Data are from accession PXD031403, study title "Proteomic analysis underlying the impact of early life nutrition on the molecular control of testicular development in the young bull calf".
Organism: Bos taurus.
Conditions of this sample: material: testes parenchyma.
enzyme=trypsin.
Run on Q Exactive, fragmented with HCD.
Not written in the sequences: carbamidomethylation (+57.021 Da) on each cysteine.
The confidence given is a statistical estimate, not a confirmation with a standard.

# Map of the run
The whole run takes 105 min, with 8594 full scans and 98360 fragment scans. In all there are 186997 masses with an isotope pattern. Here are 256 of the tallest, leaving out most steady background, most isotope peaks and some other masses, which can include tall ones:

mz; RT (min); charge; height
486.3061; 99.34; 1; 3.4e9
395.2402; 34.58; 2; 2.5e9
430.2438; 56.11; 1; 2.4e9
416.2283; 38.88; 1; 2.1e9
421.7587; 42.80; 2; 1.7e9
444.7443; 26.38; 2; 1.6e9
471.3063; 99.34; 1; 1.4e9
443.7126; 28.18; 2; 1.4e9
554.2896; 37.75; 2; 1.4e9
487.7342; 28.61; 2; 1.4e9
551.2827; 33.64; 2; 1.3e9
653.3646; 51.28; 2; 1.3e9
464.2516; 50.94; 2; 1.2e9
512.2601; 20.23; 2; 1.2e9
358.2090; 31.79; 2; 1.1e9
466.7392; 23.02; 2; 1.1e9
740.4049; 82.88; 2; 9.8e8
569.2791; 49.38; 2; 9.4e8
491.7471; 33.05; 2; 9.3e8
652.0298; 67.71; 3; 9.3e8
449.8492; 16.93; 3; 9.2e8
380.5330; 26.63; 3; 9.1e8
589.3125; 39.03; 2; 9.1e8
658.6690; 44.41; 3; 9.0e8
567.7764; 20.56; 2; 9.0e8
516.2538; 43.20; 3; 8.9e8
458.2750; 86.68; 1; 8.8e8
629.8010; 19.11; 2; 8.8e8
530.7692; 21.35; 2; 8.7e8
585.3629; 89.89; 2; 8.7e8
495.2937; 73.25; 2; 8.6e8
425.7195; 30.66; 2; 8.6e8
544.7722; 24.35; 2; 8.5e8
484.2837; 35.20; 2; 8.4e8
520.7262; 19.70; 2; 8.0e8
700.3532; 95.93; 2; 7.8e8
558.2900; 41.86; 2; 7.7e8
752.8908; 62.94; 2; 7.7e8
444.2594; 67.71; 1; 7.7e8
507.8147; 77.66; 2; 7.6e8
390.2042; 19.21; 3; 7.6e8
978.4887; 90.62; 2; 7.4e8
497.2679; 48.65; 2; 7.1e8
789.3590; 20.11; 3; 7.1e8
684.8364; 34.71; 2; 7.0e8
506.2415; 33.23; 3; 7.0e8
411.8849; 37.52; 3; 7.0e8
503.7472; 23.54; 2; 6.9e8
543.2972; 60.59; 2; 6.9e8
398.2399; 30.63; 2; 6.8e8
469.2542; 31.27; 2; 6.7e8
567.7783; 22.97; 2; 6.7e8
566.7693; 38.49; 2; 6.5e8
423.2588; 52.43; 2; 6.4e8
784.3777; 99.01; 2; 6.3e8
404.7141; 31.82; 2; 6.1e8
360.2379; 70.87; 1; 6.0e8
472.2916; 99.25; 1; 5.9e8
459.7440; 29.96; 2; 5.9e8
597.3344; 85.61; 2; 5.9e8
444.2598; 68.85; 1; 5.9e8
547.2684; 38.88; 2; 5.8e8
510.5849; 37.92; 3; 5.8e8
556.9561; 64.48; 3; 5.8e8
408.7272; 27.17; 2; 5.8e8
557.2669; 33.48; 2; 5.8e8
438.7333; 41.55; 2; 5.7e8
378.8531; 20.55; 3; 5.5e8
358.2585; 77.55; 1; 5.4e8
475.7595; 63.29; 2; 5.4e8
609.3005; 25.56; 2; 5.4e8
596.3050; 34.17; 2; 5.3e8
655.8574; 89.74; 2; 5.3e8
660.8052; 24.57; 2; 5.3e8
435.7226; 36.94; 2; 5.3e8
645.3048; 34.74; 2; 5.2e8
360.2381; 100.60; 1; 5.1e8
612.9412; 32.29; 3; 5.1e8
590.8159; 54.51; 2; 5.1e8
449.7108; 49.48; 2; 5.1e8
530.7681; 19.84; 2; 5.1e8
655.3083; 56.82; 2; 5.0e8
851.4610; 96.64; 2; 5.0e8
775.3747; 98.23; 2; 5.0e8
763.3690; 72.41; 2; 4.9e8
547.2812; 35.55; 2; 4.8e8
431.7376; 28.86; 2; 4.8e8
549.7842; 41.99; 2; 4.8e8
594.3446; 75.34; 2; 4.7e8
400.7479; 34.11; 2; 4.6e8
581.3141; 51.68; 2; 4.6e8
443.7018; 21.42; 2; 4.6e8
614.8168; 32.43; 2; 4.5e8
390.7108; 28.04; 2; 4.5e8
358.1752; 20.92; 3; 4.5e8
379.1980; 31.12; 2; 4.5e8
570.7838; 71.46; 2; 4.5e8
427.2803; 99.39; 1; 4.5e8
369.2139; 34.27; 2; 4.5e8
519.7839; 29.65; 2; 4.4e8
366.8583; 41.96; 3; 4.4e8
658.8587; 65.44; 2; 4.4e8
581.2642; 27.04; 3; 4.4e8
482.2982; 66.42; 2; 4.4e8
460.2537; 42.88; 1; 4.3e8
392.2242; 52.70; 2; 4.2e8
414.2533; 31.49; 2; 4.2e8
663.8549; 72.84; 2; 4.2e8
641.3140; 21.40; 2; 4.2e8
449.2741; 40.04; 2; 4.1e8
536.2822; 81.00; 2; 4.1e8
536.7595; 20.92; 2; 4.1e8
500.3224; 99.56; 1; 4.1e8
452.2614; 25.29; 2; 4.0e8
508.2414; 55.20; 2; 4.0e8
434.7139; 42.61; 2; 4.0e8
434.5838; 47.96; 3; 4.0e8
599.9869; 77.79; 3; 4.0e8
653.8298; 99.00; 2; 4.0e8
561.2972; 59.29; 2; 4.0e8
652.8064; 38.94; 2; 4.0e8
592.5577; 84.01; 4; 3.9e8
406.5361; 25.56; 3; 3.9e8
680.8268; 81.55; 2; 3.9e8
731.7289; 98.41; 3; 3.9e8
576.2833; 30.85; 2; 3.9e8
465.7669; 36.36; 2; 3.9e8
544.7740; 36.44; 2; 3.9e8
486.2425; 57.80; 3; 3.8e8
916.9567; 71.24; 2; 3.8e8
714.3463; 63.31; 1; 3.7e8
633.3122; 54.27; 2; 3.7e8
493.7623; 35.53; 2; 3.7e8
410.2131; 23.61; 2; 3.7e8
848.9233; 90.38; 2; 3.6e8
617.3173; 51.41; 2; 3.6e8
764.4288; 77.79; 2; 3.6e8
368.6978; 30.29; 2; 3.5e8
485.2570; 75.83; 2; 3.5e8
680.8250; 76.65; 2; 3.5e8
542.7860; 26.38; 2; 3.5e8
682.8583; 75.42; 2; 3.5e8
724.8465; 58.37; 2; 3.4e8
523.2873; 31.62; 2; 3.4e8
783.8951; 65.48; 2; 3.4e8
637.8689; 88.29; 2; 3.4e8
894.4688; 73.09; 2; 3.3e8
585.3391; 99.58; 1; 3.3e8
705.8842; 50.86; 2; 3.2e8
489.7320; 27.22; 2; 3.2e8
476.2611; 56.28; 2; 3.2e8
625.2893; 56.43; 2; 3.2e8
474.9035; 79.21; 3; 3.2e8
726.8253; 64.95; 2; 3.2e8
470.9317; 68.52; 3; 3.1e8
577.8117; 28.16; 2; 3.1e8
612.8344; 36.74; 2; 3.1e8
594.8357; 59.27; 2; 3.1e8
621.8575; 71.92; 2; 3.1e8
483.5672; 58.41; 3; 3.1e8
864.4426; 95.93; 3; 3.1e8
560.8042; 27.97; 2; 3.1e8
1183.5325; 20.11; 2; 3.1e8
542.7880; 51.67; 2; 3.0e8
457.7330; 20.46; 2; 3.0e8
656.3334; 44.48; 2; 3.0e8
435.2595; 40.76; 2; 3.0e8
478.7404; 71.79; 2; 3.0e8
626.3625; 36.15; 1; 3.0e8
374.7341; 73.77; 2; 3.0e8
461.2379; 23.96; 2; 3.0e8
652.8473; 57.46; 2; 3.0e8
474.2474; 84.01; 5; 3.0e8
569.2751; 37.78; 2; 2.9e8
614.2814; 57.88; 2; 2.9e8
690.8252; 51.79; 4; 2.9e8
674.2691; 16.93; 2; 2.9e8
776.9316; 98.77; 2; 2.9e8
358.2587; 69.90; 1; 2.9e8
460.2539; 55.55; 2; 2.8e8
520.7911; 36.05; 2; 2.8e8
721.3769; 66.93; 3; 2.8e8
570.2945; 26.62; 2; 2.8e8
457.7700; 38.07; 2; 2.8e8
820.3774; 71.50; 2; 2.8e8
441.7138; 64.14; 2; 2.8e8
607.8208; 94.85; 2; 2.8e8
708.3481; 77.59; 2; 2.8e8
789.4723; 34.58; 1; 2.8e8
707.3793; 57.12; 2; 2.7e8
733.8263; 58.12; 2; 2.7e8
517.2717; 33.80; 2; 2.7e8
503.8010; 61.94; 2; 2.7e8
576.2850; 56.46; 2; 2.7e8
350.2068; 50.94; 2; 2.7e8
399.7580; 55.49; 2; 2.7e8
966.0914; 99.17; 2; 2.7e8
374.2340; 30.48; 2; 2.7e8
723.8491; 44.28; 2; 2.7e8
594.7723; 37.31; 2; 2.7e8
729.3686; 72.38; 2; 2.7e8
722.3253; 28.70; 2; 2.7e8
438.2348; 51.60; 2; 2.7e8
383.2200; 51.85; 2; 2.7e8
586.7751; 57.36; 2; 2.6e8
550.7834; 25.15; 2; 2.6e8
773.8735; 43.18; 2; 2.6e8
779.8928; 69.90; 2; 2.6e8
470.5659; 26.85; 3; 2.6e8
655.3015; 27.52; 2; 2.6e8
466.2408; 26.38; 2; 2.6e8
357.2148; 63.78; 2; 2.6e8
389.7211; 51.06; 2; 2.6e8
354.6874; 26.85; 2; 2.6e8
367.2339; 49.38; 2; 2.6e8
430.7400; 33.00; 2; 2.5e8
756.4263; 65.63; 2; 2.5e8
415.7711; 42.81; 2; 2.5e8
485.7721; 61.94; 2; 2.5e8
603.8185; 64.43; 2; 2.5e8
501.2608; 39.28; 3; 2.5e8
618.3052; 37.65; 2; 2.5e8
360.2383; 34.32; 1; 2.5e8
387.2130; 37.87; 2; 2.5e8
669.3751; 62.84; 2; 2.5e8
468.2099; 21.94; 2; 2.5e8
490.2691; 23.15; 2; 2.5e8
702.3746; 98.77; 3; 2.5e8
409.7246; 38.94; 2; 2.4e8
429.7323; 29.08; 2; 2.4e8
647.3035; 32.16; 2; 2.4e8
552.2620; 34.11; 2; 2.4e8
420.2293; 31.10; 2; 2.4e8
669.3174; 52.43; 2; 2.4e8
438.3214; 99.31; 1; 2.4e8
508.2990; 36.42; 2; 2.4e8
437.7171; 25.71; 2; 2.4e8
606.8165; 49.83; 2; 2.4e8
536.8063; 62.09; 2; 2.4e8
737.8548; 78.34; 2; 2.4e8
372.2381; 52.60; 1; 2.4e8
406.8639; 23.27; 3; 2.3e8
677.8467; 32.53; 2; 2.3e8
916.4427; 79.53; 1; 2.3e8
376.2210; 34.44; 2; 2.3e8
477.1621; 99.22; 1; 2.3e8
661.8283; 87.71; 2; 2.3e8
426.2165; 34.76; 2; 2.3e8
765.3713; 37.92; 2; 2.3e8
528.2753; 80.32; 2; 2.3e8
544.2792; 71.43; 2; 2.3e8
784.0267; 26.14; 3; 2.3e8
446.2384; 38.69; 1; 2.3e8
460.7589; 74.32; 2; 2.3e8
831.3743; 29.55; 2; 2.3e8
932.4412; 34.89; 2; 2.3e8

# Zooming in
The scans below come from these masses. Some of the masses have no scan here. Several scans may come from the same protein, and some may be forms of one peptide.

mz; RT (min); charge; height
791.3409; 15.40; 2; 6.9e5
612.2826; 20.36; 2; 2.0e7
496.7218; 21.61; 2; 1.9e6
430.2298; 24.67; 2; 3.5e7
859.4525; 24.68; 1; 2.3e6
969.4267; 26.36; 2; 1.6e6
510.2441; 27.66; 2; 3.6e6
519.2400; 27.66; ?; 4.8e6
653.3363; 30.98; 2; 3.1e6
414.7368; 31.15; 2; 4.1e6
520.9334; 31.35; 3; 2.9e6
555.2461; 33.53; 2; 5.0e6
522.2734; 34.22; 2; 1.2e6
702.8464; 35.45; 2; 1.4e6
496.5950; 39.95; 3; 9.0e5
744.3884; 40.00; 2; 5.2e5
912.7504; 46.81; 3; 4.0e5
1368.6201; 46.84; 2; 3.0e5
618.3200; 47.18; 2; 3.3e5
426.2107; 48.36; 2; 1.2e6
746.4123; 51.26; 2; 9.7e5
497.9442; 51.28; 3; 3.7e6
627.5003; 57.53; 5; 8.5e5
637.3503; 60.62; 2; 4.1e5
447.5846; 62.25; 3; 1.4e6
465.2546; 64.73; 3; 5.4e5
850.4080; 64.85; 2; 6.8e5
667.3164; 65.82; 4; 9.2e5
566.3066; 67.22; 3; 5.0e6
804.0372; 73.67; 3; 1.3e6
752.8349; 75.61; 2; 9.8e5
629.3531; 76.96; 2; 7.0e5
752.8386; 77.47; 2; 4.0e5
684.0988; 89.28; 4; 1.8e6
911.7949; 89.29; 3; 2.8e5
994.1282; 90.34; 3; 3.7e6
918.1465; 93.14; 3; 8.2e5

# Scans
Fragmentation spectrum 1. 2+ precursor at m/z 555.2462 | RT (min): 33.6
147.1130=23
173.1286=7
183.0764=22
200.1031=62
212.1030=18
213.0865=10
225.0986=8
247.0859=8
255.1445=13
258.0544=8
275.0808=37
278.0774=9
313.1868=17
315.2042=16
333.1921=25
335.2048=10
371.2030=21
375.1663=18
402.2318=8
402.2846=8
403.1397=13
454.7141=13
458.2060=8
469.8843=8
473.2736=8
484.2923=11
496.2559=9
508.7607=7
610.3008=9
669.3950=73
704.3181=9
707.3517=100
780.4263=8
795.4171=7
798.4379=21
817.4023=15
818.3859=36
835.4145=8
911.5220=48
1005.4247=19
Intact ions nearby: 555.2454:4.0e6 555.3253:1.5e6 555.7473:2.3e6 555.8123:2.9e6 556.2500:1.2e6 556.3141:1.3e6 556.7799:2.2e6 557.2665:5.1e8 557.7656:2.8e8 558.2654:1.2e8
Matched peaks: 147.1130 y1 | 333.1921 y2 | 496.2559 y3 | 610.3008 y4 | 707.3517 y5 | 835.4145 y6 | 275.0808 b2 | 403.1397 b3 | 818.3859 y6-NH3 | 258.0544 b2-NH3 | 247.0859 a2 | 375.1663 int. PNY
Best candidate: NCQPNYWK (99%)
From: N(4)-(Beta-N-acetylglucosaminyl)-L-asparaginase (AGA, F1MGY9)
Likely also present: AQLEPVASPAK, charge 2, m/z 555.81; its peaks: 200.1031 b2 | 313.1868 b3 | 315.2042 y3 | 402.2318 y4 | 473.2736 y5 | 669.3950 y7 | 798.4379 y8 | 911.5220 y9

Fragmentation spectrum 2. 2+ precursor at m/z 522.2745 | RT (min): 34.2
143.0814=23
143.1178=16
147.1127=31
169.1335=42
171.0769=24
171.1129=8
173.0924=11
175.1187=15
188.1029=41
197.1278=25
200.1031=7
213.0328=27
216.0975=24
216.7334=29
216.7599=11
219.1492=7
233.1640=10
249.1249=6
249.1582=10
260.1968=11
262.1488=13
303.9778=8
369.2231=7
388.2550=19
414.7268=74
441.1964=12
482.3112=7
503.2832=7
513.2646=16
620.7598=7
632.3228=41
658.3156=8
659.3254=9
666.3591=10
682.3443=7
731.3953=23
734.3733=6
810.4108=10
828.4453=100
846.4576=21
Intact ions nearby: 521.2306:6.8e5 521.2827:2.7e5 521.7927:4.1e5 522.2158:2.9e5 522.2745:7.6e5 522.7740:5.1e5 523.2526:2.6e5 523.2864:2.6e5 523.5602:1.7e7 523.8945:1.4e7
Matched peaks: 147.1127 y1 | 388.2550 y4 | 503.2832 y5 | 632.3228 y6 | 731.3953 y7 | 828.4453 y8 | 414.7268 y8^2 | 216.0975 b2 | 188.1029 a2 | 513.2646 p-H2O^2 | 143.1178 int. LG-CO | 169.1335 int. PV-CO | 171.1129 int. LG | 197.1278 int. PV | 441.1964 int. PVED
Best candidate: NTPVEDLGAK (99%)
From: TBC1 domain family member 9B (TBC1D9B, A7MBG5)

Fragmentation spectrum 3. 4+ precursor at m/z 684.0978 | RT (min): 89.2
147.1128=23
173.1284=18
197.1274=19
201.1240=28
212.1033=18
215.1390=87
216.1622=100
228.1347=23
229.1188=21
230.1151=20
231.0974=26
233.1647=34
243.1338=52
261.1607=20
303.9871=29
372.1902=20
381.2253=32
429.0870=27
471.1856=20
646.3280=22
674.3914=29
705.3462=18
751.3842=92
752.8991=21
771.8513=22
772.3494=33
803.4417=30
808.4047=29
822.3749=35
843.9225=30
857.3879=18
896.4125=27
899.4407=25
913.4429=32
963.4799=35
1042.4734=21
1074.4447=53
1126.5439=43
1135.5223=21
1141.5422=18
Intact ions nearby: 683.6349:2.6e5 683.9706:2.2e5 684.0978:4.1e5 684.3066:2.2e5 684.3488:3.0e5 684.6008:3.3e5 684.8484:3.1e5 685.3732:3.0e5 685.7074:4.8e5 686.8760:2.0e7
Matched peaks: 147.1128 y1 | 381.2253 y3 | 1135.5223 y9 | 751.3842 y13^2 | 808.4047 y14^2 | 843.9225 y15^2 | 243.1338 b2 | 705.3462 b6 | 899.4407 y16-NH3^2 | 372.1902 b3-H2O | 215.1390 a2
Best candidate: EIFISDITQANPGIVTCLENHPHK (90%)
From: Ubiquitin-like modifier-activating enzyme 6 (UBA6, A4FV03)

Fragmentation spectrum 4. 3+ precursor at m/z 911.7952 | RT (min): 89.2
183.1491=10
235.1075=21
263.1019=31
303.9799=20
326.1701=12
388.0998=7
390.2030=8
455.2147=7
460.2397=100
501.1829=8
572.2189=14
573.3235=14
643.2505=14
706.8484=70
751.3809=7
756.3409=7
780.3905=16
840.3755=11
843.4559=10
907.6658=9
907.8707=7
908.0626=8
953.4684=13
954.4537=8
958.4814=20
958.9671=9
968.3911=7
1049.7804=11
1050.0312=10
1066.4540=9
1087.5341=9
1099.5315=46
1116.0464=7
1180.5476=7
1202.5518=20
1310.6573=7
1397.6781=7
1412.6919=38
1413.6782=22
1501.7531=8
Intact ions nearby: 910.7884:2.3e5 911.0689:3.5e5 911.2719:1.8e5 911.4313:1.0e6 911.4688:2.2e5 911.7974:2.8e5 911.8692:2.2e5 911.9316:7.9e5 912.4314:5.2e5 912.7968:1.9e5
Matched peaks: 1501.7531 y13 | 751.3809 y13^2 | 958.4814 y17^2 | 1116.0464 y20^2 | 390.2030 b3
Best candidate: EIFISDITQANPGIVTCLENHPHK (60%)
From: Ubiquitin-like modifier-activating enzyme 6 (UBA6, A4FV03), if the peptide is right

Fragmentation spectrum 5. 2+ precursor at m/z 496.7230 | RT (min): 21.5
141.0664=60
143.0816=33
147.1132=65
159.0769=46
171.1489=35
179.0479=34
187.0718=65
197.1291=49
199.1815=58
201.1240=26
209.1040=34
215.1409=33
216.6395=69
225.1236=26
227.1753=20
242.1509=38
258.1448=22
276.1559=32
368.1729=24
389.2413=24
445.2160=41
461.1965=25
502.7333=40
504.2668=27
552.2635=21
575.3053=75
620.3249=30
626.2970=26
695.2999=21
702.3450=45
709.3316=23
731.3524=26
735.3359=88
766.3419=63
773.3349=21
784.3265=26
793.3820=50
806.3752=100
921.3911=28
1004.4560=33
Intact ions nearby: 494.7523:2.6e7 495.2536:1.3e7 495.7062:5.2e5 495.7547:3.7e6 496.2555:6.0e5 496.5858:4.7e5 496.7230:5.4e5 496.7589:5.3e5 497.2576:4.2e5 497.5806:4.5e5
Matched peaks: 147.1132 y1 | 276.1559 y2 | 389.2413 y3 | 504.2668 y4 | 575.3053 y5 | 735.3359 y6 | 368.1729 y6^2 | 806.3752 y7 | 921.3911 y8 | 187.0718 b2 | 258.1448 y2-H2O | 159.0769 a2
Best candidate: ADACADLEK (99%)
From: E3 SUMO-protein ligase RanBP2 (RANBP2, A0A3Q1LLS4)

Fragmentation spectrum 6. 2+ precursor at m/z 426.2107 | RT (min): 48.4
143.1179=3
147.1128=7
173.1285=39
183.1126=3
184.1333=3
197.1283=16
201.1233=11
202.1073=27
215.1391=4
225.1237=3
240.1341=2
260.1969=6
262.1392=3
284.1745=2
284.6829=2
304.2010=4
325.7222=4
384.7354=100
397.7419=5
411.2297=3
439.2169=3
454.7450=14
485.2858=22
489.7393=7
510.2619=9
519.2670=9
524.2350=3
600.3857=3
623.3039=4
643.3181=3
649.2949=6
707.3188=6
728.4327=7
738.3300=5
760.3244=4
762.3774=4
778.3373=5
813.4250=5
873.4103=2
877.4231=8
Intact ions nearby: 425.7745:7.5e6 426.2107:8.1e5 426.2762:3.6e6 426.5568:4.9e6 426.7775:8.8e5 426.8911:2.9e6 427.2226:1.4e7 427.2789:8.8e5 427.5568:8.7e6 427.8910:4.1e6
Matched peaks: 147.1128 y1 | 262.1392 y2 | 524.2350 y4 | 623.3039 y5 | 738.3300 y6 | 201.1233 a2
Best candidate: LDVFDDK (90%)
From: Interferon-induced, double-stranded RNA-activated protein kinase (EIF2AK2, F6Q5B6)

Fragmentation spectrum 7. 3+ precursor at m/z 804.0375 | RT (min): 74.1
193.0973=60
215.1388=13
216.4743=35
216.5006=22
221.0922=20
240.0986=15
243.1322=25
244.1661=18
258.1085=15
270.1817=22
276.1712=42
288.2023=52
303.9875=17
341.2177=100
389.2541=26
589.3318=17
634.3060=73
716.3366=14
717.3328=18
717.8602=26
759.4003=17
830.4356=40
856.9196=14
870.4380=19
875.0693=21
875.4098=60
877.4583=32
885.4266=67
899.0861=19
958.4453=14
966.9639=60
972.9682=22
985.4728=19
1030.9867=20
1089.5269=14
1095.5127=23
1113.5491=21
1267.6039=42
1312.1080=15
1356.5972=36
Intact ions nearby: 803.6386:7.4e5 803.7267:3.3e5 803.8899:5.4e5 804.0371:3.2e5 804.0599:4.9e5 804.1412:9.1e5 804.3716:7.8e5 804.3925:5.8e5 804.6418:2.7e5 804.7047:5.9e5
Matched peaks: 288.2023 y2 | 759.4003 y6 | 830.4356 y7 | 717.8602 y12^2 | 856.9196 y14^2 | 885.4266 y15^2 | 966.9639 y16^2 | 1030.9867 y17^2 | 1095.5127 y18^2 | 221.0922 b2 | 958.4453 y16-NH3^2 | 193.0973 a2
Best candidate: GYEQYGYDGRDYIALNEDLR (45%); GYEQYGYDGRDYLALNEDLR (45%)
The sequence fits with Ile and with Leu.
From: MHC class I molecule (D18.2, Q95394)

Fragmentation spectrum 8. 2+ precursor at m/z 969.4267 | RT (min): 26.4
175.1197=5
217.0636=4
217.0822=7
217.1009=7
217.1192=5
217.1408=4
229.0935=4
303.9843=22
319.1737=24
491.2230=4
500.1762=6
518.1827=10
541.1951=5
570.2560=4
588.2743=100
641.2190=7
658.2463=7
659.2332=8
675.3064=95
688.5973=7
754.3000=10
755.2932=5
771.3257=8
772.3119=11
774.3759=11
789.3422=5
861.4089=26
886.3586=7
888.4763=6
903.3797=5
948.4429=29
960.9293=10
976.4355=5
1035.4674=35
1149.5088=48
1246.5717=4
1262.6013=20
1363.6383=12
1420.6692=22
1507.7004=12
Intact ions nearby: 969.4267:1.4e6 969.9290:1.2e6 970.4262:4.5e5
Matched peaks: 175.1197 y1 | 319.1737 y3 | 491.2230 y5 | 588.2743 y6 | 675.3064 y7 | 774.3759 y8 | 861.4089 y9 | 948.4429 y10 | 1035.4674 y11 | 1149.5088 y12 | 1262.6013 y13 | 1363.6383 y14 | 1420.6692 y15 | 1507.7004 y16 | 518.1827 b5 | 789.3422 b8 | 903.3797 b9 | 570.2560 y6-H2O | 500.1762 b5-H2O | 658.2463 b7-H2O | 659.2332 b7-NH3 | 771.3257 b8-H2O | 772.3119 b8-NH3 | 886.3586 b9-NH3 | 229.0935 int. NN
Best candidate: SDNNSGTLNSSSVSPGDGSR (99%)
From: Interferon-induced, double-stranded RNA-activated protein kinase (EIF2AK2, F6Q5B6)

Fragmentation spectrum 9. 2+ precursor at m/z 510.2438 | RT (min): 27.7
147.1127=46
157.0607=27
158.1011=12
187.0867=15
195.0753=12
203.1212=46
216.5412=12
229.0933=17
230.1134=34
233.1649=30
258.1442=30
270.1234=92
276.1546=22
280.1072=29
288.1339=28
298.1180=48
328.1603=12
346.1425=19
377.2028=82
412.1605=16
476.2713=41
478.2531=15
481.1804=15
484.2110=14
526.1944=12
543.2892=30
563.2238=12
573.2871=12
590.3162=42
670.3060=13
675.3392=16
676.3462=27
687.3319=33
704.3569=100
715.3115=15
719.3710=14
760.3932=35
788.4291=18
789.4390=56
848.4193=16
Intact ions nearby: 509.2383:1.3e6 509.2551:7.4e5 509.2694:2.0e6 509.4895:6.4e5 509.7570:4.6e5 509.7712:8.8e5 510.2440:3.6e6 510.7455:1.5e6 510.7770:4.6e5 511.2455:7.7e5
Matched peaks: 147.1127 y1 | 276.1546 y2 | 377.2028 y3 | 476.2713 y4 | 590.3162 y5 | 704.3569 y6 | 258.1442 y2-H2O | 573.2871 y5-NH3 | 687.3319 y6-NH3 | 298.1180 b2-H2O | 412.1605 b3-H2O | 288.1339 a2 | 229.0933 int. NN | 328.1603 int. NNV
Best candidate: EWNNVTEK (99%)
From: Interferon-induced, double-stranded RNA-activated protein kinase (EIF2AK2, F6Q5B6)

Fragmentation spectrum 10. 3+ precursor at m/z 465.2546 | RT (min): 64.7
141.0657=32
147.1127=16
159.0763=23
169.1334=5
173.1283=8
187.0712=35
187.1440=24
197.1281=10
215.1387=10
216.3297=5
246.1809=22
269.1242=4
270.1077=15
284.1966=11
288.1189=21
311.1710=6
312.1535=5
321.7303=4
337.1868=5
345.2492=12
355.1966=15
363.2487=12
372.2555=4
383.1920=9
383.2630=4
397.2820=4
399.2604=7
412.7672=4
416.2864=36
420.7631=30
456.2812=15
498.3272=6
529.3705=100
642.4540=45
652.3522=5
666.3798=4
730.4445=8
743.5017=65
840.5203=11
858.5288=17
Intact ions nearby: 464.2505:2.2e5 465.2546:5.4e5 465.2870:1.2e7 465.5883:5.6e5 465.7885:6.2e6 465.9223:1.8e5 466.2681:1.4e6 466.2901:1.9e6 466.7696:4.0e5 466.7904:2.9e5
Matched peaks: 147.1127 y1
Best candidate: VHFPIPQAEIDK (60%)
From: Transforming growth factor beta receptor type 3 (TGFBR3, E1B9H5), if the peptide is right
Likely also present: ADTLLAVVK, charge 2, m/z 465.29; its peaks: 187.0712 b2 | 246.1809 y2 | 288.1189 b3 | 345.2492 y3 | 416.2864 y4 | 529.3705 y5 | 642.4540 y6 | 743.5017 y7 | 858.5288 y8

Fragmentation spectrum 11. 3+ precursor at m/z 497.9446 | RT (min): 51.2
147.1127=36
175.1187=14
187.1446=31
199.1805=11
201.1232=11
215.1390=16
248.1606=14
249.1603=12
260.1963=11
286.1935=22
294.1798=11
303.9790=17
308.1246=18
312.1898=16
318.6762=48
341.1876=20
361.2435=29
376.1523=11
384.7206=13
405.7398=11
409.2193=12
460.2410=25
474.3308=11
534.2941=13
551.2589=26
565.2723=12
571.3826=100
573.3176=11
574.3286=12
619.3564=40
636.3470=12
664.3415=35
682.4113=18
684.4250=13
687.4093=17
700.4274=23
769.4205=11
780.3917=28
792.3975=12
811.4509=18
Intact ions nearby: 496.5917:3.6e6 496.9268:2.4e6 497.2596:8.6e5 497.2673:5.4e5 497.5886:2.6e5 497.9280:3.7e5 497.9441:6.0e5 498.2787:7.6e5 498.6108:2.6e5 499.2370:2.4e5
Matched peaks: 147.1127 y1 | 260.1963 y2 | 361.2435 y3 | 474.3308 y4 | 571.3826 y5 | 286.1935 y5^2 | 700.4274 y6 | 551.2589 b5 | 664.3415 b6 | 792.3975 b7 | 682.4113 y6-H2O | 811.4509 y7-NH3 | 405.7398 y7-H2O^2 | 636.3470 a6 | 187.1446 int. LT-CO | 215.1390 int. LT | 294.1798 int. PLT-H2O | 312.1898 int. PLT
Best candidate: VQHEGLQEPLTLK (99%)
From: MHC class I molecule (D18.2, Q95394)

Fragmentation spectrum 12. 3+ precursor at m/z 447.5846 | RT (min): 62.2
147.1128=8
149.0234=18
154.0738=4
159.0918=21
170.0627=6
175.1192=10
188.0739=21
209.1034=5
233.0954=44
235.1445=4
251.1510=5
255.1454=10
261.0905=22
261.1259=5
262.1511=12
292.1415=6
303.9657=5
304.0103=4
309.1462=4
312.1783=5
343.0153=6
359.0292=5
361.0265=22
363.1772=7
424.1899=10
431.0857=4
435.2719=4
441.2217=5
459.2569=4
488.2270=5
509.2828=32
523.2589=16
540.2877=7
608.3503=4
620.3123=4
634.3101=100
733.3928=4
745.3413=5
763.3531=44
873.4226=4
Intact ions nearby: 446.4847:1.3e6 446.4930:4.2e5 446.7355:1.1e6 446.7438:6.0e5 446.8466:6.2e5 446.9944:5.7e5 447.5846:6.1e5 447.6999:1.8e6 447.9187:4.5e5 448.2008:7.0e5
Matched peaks: 147.1128 y1 | 509.2828 y5 | 255.1454 y5^2 | 608.3503 y6 | 261.1259 b2 | 424.1899 b3 | 523.2589 b4 | 620.3123 b5 | 733.3928 b6 | 459.2569 b4-CH4SO
Best candidate: M(ox)LYVPIVPGHAK (99%)
From: Ubiquitin-like modifier-activating enzyme 6 (UBA6, A4FV03)

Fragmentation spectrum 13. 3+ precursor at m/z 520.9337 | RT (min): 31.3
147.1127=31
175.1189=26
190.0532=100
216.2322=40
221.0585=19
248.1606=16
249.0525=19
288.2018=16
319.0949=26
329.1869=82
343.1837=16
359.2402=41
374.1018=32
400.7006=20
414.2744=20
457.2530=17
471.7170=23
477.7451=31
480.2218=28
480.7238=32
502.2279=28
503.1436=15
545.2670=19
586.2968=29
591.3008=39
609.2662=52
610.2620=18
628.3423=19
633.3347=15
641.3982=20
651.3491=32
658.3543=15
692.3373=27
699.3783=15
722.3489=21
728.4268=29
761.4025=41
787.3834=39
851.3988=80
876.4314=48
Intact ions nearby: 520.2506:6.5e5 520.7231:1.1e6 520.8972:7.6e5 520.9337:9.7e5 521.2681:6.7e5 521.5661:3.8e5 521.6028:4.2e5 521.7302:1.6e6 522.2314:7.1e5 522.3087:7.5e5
Matched peaks: 147.1127 y1 | 248.1606 y2 | 591.3008 y5 | 761.4025 y7 | 876.4314 y8 | 457.2530 b4 | 586.2968 b5 | 343.1837 b6^2 | 400.7006 b7^2
Best candidate: RKGDEVDGIDEVTK (99%)
From: Poly [ADP-ribose] polymerase 1 (PARP1, P18493)

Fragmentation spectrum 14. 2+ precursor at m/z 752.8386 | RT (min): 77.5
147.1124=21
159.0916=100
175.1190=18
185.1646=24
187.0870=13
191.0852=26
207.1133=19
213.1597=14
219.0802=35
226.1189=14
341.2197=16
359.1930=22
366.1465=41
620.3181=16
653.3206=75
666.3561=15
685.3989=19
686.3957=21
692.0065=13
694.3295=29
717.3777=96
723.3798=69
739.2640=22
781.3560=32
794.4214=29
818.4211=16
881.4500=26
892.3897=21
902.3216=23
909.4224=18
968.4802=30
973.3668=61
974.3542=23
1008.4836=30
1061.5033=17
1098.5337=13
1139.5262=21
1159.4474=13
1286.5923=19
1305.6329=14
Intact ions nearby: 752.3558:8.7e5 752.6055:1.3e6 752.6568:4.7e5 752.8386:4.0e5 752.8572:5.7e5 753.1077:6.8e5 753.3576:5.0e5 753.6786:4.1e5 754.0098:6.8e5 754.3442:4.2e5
Matched peaks: 147.1124 y1 | 694.3295 y6 | 781.3560 y7 | 909.4224 y8 | 1008.4836 y9 | 1139.5262 y10 | 1286.5923 y11 | 219.0802 b2 | 366.1465 b3 | 892.3897 y8-NH3 | 191.0852 a2
Best candidate: M(ox)AFMVQSPMFDGK (99%)
From: a variant or close relative of Poly [ADP-ribose] polymerase 1 (PARP1, P18493)

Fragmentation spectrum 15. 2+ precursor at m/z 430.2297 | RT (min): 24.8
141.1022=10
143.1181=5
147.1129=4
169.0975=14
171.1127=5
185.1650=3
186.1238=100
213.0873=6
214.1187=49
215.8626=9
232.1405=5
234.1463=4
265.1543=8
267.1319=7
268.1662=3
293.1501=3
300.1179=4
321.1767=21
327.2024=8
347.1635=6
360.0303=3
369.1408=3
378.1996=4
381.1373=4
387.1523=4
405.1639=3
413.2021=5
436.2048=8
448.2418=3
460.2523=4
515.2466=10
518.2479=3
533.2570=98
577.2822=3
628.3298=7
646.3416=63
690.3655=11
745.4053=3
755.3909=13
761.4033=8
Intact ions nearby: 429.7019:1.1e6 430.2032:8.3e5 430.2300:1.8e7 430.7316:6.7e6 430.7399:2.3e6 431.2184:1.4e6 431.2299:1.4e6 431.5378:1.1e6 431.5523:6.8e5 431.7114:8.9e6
Matched peaks: 147.1129 y1 | 234.1463 y2 | 321.1767 y3 | 436.2048 y4 | 533.2570 y5 | 267.1319 y5^2 | 646.3416 y6 | 745.4053 y7 | 214.1187 b2 | 327.2024 b3 | 515.2466 y5-H2O | 628.3298 y6-H2O | 186.1238 a2 | 213.0873 int. PD | 300.1179 int. PDS | 387.1523 int. PDSS | 413.2021 int. IPDS
Best candidate: NVIPDSSK (95%)
From: N(4)-(Beta-N-acetylglucosaminyl)-L-asparaginase (AGA, F1MGY9)

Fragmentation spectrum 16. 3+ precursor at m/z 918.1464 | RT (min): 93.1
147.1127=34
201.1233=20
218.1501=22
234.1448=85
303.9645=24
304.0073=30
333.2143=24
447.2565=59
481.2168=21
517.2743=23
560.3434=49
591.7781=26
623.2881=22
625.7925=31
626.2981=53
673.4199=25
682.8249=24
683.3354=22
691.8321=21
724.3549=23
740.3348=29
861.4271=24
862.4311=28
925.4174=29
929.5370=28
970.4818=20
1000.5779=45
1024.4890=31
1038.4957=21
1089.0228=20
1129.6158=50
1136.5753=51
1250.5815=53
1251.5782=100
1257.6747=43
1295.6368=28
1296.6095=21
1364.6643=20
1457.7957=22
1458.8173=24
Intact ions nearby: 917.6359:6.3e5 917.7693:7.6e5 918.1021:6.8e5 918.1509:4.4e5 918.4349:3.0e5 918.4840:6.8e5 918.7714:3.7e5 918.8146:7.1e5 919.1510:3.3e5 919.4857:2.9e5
Matched peaks: 147.1127 y1 | 234.1448 y2 | 333.2143 y3 | 447.2565 y4 | 560.3434 y5 | 673.4199 y6 | 929.5370 y8 | 1000.5779 y9 | 1129.6158 y10 | 1257.6747 y11 | 1457.7957 y13 | 481.2168 b5 | 623.2881 b7 | 925.4174 b10 | 1038.4957 b11 | 591.7781 b13^2 | 1295.6368 b14 | 691.8321 b15^2 | 1364.6643 b15-H2O | 682.8249 b15-H2O^2 | 683.3354 b15-NH3^2 | 201.1233 int. LS
Best candidate: AGHQSAATSNLSGLSLQEAQQILNVSK (99%)
From: Mitochondria-associated granulocyte macrophage CSF-signaling molecule (PAM16, F2Z4I9)

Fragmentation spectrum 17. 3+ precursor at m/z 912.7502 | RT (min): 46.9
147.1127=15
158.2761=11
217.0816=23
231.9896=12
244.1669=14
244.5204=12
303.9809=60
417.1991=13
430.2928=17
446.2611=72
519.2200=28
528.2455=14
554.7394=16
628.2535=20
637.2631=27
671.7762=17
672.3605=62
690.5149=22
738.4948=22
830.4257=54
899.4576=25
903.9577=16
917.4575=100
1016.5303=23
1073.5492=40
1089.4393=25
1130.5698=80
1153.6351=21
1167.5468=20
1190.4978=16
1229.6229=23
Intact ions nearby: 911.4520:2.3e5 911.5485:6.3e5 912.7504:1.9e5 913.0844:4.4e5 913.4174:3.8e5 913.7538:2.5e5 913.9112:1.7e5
Matched peaks: 147.1127 y1 | 446.2611 y4 | 672.3605 y6 | 830.4257 y8 | 917.4575 y9 | 1016.5303 y10 | 1073.5492 y11 | 1130.5698 y12 | 217.0816 b2 | 417.1991 b4 | 1089.4393 b11 | 899.4576 y9-H2O
Best candidate: TDLSQGDDAADTTSEVGGVSGTPEPTTK (90%)
From: E3 SUMO-protein ligase RanBP2 (RANBP2, A0A3Q1LLS4)

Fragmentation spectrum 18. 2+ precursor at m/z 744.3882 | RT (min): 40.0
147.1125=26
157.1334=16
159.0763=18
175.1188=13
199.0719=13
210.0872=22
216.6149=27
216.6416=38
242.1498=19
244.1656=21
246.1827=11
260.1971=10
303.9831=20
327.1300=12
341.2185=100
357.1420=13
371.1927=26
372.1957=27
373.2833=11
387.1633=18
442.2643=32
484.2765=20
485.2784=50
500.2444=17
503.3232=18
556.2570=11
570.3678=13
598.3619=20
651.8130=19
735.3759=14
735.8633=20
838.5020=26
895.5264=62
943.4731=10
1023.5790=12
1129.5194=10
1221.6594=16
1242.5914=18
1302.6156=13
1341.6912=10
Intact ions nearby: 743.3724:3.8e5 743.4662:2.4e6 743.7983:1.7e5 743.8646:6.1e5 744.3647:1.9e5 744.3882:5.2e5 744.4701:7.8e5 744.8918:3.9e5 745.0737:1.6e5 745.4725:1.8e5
Matched peaks: 147.1125 y1 | 246.1827 y2 | 387.1633 b3 | 500.2444 b4 | 1129.5194 b10 | 1242.5914 b11 | 1341.6912 b12 | 556.2570 b10-H2O^2 | 735.3759 p-H2O^2 | 735.8633 p-NH3^2
Best candidate: RDDIPSTQESLVK (90%)
From: Transforming growth factor beta receptor type 3 (TGFBR3, E1B9H5)

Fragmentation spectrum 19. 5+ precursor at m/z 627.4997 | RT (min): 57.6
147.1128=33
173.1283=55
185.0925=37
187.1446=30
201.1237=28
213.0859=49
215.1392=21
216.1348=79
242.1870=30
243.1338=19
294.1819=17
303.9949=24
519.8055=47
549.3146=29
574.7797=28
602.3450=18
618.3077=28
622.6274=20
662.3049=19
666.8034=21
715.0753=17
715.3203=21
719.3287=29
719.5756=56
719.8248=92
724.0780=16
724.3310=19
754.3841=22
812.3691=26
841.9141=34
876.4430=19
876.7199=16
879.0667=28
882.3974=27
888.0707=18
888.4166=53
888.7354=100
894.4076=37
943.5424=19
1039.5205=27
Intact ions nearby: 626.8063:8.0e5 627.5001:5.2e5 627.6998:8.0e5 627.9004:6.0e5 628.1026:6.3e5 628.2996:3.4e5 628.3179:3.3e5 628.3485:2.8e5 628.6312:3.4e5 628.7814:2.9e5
Matched peaks: none
Best candidate: no peptide assigned

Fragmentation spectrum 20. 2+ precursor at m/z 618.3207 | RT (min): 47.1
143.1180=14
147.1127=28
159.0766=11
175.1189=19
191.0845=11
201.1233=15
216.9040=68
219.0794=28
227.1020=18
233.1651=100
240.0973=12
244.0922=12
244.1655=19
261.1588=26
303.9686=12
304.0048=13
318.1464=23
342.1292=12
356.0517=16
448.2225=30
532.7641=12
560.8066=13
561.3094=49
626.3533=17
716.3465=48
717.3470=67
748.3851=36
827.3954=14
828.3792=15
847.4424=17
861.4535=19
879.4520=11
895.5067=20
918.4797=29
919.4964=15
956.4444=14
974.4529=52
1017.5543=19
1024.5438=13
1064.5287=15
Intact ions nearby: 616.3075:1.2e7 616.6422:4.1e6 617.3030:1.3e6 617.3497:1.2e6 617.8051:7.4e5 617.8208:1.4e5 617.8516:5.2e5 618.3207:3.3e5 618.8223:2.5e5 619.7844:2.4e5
Matched peaks: 175.1189 y1 | 748.3851 y6 | 847.4424 y7 | 918.4797 y8 | 1017.5543 y9 | 219.0794 b2 | 318.1464 b3 | 191.0845 a2
Best candidate: M(ox)AVAVLEETTR (99%)
From: E3 SUMO-protein ligase RanBP2 (RANBP2, A0A3Q1LLS4)

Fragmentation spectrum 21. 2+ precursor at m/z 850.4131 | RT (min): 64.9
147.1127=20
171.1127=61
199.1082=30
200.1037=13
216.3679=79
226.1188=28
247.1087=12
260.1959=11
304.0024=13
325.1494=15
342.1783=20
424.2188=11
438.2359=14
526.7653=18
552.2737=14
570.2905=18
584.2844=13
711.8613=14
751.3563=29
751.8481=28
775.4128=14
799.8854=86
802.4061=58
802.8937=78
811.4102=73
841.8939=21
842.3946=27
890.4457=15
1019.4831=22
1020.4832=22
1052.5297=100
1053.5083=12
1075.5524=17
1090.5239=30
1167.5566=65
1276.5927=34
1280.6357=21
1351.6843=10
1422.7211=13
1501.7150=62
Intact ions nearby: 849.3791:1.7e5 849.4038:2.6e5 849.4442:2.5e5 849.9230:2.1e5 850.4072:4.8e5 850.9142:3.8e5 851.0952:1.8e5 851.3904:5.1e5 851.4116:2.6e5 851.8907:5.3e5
Matched peaks: 147.1127 y1 | 260.1959 y2 | 775.4128 y6 | 890.4457 y7 | 1019.4831 y8 | 1090.5239 y9 | 1276.5927 y10 | 1501.7150 y12 | 751.3563 y12^2 | 799.8854 y13^2 | 199.1082 b2 | 424.2188 b4 | 171.1127 a2 | 841.8939 p-NH3^2 | 842.3946 p-NH3^2 M+1 | 1020.4832 y8 M+1
Best candidate: TPPQWAEDQNCLLK (99%)
From: E3 SUMO-protein ligase RanBP2 (RANBP2, A0A3Q1LLS4)

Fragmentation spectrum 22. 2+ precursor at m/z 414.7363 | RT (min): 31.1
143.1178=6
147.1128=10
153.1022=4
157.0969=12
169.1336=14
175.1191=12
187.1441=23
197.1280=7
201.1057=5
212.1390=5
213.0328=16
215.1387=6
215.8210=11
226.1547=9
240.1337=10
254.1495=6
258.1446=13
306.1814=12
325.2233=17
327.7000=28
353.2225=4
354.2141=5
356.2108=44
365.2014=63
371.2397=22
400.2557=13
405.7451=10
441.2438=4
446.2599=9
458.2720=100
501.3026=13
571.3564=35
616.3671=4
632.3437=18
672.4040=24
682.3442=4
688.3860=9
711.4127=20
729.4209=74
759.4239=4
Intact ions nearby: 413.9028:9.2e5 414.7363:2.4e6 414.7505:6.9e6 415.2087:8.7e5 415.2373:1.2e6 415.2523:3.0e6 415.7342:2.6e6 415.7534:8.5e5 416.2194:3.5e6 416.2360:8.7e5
Matched peaks: 147.1128 y1 | 400.2557 y4 | 501.3026 y5 | 632.3437 y6 | 365.2014 y7^2 | 197.1280 b2 | 325.2233 y3-H2O | 169.1336 a2
Best candidate: VPMTGPVK (60%); VPMTPGVK (35%)
The evidence is split between these peptides.
From: Sarcoplasmic/endoplasmic reticulum calcium ATPase 1 (ATP2A1, Q0VCY0), if the peptide is right
Likely also present: VGTISPVR, charge 2, m/z 414.75; its peaks: 157.0969 b2 | 175.1191 y1 | 258.1446 b3 | 371.2397 y3 | 458.2720 y4 | 571.3564 y5 | 672.4040 y6 | 729.4209 y7

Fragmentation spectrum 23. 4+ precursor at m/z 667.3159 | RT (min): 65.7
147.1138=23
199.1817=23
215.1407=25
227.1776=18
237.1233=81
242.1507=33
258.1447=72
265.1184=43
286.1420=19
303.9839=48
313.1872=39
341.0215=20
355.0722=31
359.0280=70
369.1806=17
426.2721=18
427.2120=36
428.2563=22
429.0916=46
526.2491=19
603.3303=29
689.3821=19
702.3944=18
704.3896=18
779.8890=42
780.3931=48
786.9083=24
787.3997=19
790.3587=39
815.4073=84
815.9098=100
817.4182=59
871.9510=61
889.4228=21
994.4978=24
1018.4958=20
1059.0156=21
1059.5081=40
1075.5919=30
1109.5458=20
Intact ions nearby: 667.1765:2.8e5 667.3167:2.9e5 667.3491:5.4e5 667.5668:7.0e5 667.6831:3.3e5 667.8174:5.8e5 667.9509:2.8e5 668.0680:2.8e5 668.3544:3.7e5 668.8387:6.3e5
Matched peaks: 147.1138 y1 | 786.9083 y14^2 | 994.4978 y18^2 | 1059.0156 y19^2 | 286.1420 b3 | 369.1806 b4-H2O | 258.1447 a3 | 1059.5081 y19^2 M+1
Best candidate: DGITYEDTAQSYGHDTIGM(ox)VVIHK (60%)
From: N(4)-(Beta-N-acetylglucosaminyl)-L-asparaginase (AGA, F1MGY9), if the peptide is right

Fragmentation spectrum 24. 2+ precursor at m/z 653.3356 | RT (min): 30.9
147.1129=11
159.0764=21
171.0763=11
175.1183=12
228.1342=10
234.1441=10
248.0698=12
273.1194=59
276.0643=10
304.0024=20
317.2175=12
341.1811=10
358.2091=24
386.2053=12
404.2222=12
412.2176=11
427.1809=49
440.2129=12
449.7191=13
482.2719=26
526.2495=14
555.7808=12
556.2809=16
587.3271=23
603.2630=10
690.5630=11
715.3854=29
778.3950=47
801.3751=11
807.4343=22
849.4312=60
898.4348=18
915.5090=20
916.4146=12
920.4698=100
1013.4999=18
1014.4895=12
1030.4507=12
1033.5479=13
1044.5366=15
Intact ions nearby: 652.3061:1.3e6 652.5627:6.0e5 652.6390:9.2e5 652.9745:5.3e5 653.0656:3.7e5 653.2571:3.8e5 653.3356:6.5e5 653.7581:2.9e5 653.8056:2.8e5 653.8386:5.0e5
Matched peaks: 147.1129 y1 | 317.2175 y3 | 778.3950 y8 | 849.4312 y9 | 920.4698 y10 | 1033.5479 y11 | 159.0764 b2 | 273.1194 b3 | 386.2053 b4 | 440.2129 b5-NH3 | 358.2091 a4 | 228.1342 int. NI
Best candidate: TGNIAAGTSTN(deam)GIK (95%)
From: N(4)-(Beta-N-acetylglucosaminyl)-L-asparaginase (AGA, F1MGY9)

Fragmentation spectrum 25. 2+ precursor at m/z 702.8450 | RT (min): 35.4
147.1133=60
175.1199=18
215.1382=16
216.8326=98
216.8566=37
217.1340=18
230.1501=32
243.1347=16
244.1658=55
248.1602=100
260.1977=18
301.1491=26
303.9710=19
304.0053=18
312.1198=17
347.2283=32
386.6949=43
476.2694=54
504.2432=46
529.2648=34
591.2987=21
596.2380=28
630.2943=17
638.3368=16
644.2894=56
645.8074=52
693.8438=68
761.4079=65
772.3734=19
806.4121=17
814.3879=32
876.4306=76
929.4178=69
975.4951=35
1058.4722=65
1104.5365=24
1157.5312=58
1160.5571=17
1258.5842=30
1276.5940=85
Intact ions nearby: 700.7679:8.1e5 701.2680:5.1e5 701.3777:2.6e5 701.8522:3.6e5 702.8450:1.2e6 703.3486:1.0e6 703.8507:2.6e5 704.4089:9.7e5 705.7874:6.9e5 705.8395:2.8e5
Against scan 13, this peptide measures about 156.10 Da lighter. The peaks in common include scan 13's y1, y2, y5, y7 and y8. Shifted by that mass: that scan's b4 to 301.1491 (b3 here).
Matched peaks: 147.1133 y1 | 248.1602 y2 | 347.2283 y3 | 476.2694 y4 | 591.2987 y5 | 761.4079 y7 | 876.4306 y8 | 975.4951 y9 | 1104.5365 y10 | 1276.5940 y12 | 301.1491 b3 | 529.2648 b5 | 644.2894 b6 | 814.3879 b8 | 929.4178 b9 | 1058.4722 b10 | 1157.5312 b11 | 1258.5842 b12 | 230.1501 y2-H2O | 630.2943 y12-NH3^2 | 693.8438 p-H2O^2
Best candidate: KGDEVDGIDEVTK (99%)
From: Poly [ADP-ribose] polymerase 1 (PARP1, P18493)

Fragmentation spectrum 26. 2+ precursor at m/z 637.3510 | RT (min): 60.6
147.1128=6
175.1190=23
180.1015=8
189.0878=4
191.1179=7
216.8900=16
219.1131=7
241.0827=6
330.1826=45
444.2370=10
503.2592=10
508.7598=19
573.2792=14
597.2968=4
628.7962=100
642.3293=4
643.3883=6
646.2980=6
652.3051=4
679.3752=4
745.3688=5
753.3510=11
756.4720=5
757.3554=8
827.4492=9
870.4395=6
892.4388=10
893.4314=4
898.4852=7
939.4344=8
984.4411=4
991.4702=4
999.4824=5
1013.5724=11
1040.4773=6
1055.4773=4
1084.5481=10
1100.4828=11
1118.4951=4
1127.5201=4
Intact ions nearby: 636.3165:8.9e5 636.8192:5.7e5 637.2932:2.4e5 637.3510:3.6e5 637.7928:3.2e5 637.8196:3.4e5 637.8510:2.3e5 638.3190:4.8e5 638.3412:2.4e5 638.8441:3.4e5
Matched peaks: 175.1190 y1 | 643.3883 y6 | 756.4720 y7 | 1013.5724 y9
Best candidate: LM(ox)EQLANLAVR (90%)
From: TBC1 domain family member 9B (TBC1D9B, A7MBG5)

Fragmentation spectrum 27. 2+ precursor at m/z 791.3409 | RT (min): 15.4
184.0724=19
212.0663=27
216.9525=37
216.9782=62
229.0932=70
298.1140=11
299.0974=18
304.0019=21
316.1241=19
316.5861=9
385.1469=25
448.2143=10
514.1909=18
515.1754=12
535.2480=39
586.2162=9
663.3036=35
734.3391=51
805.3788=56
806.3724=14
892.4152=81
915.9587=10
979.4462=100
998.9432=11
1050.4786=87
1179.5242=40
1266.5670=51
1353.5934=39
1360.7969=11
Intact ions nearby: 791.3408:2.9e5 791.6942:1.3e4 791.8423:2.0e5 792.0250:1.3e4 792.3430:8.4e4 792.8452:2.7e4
Matched peaks: 448.2143 y4 | 535.2480 y5 | 663.3036 y6 | 734.3391 y7 | 805.3788 y8 | 892.4152 y9 | 979.4462 y10 | 1050.4786 y11 | 1179.5242 y12 | 1266.5670 y13 | 1353.5934 y14 | 229.0932 b2 | 316.1241 b3 | 212.0663 b2-NH3 | 298.1140 b3-H2O | 299.0974 b3-NH3 | 385.1469 b4-H2O | 514.1909 b5-H2O | 515.1754 b5-NH3 | 586.2162 b6-NH3
Best candidate: NNSSEASSAAQSGSER (99%)
From: E3 SUMO-protein ligase RanBP2 (RANBP2, A0A3Q1LLS4)

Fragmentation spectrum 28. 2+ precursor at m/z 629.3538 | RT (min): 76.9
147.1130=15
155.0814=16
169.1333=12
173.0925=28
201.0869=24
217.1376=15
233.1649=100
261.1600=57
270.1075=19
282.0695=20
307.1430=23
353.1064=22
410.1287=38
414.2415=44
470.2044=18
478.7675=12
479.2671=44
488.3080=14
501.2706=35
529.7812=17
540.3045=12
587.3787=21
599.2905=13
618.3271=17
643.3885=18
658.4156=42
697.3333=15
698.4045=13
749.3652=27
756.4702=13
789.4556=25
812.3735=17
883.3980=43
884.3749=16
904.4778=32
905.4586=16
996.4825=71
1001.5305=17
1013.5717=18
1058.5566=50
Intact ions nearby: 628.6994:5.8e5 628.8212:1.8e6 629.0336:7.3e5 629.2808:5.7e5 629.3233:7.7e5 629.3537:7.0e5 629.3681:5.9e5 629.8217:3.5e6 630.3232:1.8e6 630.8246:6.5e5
Against scan 26, the neutral mass is about 15.99 Da lighter. Recurring here: that scan's y6, y7 and y9.
Matched peaks: 643.3885 y6 | 756.4702 y7 | 1013.5717 y9 | 217.1376 a2
Best candidate: LMEQLANLAVR (90%)
From: TBC1 domain family member 9B (TBC1D9B, A7MBG5)
Likely also present: FLLADNLYCK, charge 2, m/z 628.82; its peaks: 147.1130 y1 | 261.1600 b2 | 307.1430 y2 | 470.2044 y3 | 697.3333 y5 | 883.3980 y7 | 996.4825 y8

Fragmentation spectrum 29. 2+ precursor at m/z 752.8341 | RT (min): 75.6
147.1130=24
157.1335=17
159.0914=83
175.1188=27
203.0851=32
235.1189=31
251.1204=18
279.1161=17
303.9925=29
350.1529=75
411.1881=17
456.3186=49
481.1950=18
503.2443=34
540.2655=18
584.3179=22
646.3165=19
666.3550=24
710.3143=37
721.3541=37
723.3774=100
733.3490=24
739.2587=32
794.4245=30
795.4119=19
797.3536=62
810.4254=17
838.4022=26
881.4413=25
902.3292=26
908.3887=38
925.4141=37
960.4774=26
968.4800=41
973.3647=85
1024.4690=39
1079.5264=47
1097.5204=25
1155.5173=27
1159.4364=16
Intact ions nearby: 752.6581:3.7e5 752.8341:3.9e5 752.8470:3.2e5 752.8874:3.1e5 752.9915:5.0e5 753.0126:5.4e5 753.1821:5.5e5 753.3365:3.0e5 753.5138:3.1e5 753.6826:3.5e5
Matched peaks: 147.1130 y1 | 710.3143 y6 | 797.3536 y7 | 925.4141 y8 | 1024.4690 y9 | 1155.5173 y10 | 203.0851 b2 | 350.1529 b3 | 481.1950 b4 | 646.3165 y6-CH4SO | 733.3490 y7-CH4SO | 908.3887 y8-NH3 | 960.4774 y9-CH4SO
Best candidate: MAFMVQSPM(ox)FDGK (99%)
From: a variant or close relative of Poly [ADP-ribose] polymerase 1 (PARP1, P18493)

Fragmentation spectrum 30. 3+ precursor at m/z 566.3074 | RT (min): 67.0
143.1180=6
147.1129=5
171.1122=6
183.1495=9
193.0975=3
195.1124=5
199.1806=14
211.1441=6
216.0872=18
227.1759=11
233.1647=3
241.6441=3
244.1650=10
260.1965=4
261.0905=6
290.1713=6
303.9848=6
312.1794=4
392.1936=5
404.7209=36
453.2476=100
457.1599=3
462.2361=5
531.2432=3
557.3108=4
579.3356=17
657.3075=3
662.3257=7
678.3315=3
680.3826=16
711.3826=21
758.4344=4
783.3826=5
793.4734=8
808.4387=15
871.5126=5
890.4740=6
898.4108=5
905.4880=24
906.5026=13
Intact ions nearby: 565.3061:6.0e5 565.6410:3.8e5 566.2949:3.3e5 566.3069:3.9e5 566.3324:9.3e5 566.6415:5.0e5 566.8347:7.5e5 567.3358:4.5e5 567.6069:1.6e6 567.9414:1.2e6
Matched peaks: 241.6441 y4^2 | 579.3356 y5 | 290.1713 y5^2 | 680.3826 y6 | 793.4734 y7 | 171.1122 b2 | 143.1180 a2
Best candidate: VAQETDFLITPHVAR (90%)
From: E3 SUMO-protein ligase RanBP2 (RANBP2, A0A3Q1LLS4)

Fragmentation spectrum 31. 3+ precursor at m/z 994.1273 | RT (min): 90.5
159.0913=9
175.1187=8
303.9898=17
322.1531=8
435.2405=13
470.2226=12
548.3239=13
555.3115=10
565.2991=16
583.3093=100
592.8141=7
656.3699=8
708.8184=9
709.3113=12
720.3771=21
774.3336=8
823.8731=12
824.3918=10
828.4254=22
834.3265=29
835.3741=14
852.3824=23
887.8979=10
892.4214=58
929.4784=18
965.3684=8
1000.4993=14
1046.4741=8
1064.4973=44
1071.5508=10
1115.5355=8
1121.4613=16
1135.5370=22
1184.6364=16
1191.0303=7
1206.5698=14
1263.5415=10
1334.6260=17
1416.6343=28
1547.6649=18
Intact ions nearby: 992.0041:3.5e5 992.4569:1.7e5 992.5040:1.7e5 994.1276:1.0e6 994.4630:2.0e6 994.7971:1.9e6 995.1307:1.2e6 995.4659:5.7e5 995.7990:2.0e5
Matched peaks: 175.1187 y1 | 322.1531 y2 | 435.2405 y3 | 548.3239 y4 | 720.3771 y6 | 892.4214 y8 | 1064.4973 y10 | 1135.5370 y11 | 1206.5698 y12 | 1334.6260 y14 | 470.2226 b5 | 583.3093 b6 | 1115.5355 b12 | 1416.6343 b15 | 1547.6649 b16 | 656.3699 y6-CH4SO | 828.4254 y8-CH4SO | 1000.4993 y10-CH4SO | 1046.4741 y10-H2O | 1191.0303 y25-NH3^2 | 565.2991 b6-H2O | 555.3115 a6
Best candidate: IGDSPIPGSGAYADDMVGAAAATGDGDILM(ox)R (99%)
From: N(4)-(Beta-N-acetylglucosaminyl)-L-asparaginase (AGA, F1MGY9)

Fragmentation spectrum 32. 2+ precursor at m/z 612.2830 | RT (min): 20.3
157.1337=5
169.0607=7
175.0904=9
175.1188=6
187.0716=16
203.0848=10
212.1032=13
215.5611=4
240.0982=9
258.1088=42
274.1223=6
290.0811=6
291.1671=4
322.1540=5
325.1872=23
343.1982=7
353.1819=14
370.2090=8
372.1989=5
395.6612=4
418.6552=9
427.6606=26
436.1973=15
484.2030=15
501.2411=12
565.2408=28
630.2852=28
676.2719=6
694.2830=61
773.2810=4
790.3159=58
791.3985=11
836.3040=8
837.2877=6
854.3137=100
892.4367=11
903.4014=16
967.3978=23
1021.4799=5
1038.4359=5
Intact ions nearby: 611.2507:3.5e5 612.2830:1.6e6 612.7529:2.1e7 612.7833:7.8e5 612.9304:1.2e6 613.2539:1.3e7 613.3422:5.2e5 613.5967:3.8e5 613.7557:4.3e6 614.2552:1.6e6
Matched peaks: 291.1671 y3 | 892.4367 y10 | 1021.4799 y11 | 203.0848 b2 | 175.0904 a2
Best candidate: MAETGGATDVSGK (90%)
From: a variant or close relative of Poly [ADP-ribose] polymerase 1 (PARP1, P18493)
Likely also present: EGALCEENM(ox)R, charge 2, m/z 612.75; its peaks: 175.1188 y1 | 187.0716 b2 | 258.1088 b3 | 322.1540 y2 | 436.1973 y3 | 565.2408 y4 | 694.2830 y5 | 854.3137 y6 | 967.3978 y7 | 1038.4359 y8

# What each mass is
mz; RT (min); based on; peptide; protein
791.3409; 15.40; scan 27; NNSSEASSAAQSGSER; RANBP2
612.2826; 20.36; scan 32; MAETGGATDVSGK; a variant or close relative of PARP1
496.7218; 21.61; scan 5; ADACADLEK; RANBP2
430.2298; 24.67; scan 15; NVIPDSSK; AGA
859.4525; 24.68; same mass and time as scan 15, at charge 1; NVIPDSSK; AGA
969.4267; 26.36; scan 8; SDNNSGTLNSSSVSPGDGSR; EIF2AK2
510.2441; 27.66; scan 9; EWNNVTEK; EIF2AK2
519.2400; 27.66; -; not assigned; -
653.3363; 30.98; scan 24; TGNIAAGTSTN(deam)GIK; AGA
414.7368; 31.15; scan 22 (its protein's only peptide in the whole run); VPMTGPVK (uncertain); ATP2A1, if the peptide is right (rests on one peptide)
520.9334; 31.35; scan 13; RKGDEVDGIDEVTK; PARP1
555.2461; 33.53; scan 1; NCQPNYWK; AGA
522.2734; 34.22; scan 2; NTPVEDLGAK; TBC1D9B
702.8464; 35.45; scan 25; KGDEVDGIDEVTK; PARP1
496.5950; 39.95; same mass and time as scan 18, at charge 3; RDDIPSTQESLVK; TGFBR3
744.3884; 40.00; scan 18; RDDIPSTQESLVK; TGFBR3
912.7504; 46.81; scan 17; TDLSQGDDAADTTSEVGGVSGTPEPTTK; RANBP2
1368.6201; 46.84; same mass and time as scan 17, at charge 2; TDLSQGDDAADTTSEVGGVSGTPEPTTK; RANBP2
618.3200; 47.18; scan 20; M(ox)AVAVLEETTR; RANBP2
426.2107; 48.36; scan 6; LDVFDDK; EIF2AK2
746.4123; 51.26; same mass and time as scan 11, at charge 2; VQHEGLQEPLTLK; D18.2
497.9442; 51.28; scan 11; VQHEGLQEPLTLK; D18.2
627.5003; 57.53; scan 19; not assigned; -
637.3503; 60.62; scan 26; LM(ox)EQLANLAVR; TBC1D9B
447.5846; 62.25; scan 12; M(ox)LYVPIVPGHAK; UBA6
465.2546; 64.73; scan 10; VHFPIPQAEIDK (uncertain); TGFBR3, if the peptide is right
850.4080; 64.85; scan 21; TPPQWAEDQNCLLK; RANBP2
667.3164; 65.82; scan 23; DGITYEDTAQSYGHDTIGM(ox)VVIHK (uncertain); AGA, if the peptide is right
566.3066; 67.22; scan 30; VAQETDFLITPHVAR; RANBP2
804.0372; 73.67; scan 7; GYEQYGYDGRDYIALNEDLR (I or L uncertain); D18.2
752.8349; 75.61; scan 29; MAFMVQSPM(ox)FDGK; a variant or close relative of PARP1
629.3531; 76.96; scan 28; LMEQLANLAVR; TBC1D9B
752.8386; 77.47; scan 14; M(ox)AFMVQSPMFDGK; a variant or close relative of PARP1
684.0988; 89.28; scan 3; EIFISDITQANPGIVTCLENHPHK; UBA6
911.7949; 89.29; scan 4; EIFISDITQANPGIVTCLENHPHK (uncertain); UBA6, if the peptide is right
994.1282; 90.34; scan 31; IGDSPIPGSGAYADDMVGAAAATGDGDILM(ox)R; AGA
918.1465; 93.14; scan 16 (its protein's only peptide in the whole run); AGHQSAATSNLSGLSLQEAQQILNVSK; PAM16 (rests on one peptide)

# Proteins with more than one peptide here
- Scans 1, 15, 24 and 31: 4 peptides of N(4)-(Beta-N-acetylglucosaminyl)-L-asparaginase (AGA, F1MGY9). These scans cover residues 162-177, 215-228 and 235-265 of its 346 residues. Scan 23 may belong here too.
- Scans 2, 26 and 28: 2 peptides of TBC1 domain family member 9B (TBC1D9B, A7MBG5). These scans cover residues 240-250 and 462-471 of its 1255 residues.
- Scans 3 and 12: 2 peptides of Ubiquitin-like modifier-activating enzyme 6 (UBA6, A4FV03). These scans cover residues 215-238 and 992-1003 of its 1057 residues. Scan 4 may belong here too.
- Scans 5, 17, 20, 21, 27 and 30: 6 peptides of E3 SUMO-protein ligase RanBP2 (RANBP2, A0A3Q1LLS4). These scans cover residues 881-894, 1887-1895, 2338-2352, 2364-2374, 2377-2404 and 2453-2468 of its 3117 residues.
- Scans 6, 8 and 9: 3 peptides of Interferon-induced, double-stranded RNA-activated protein kinase (EIF2AK2, F6Q5B6). These scans cover residues 209-228, 491-497 and 525-532 of its 538 residues.
- Scans 7 and 11: 2 peptides of MHC class I molecule (D18.2, Q95394). These scans cover residues 136-155 and 285-297 of its 363 residues.
- Scans 13, 14, 25, 29 and 32: 4 peptides of Poly [ADP-ribose] polymerase 1 (PARP1, P18493) or of its close relatives.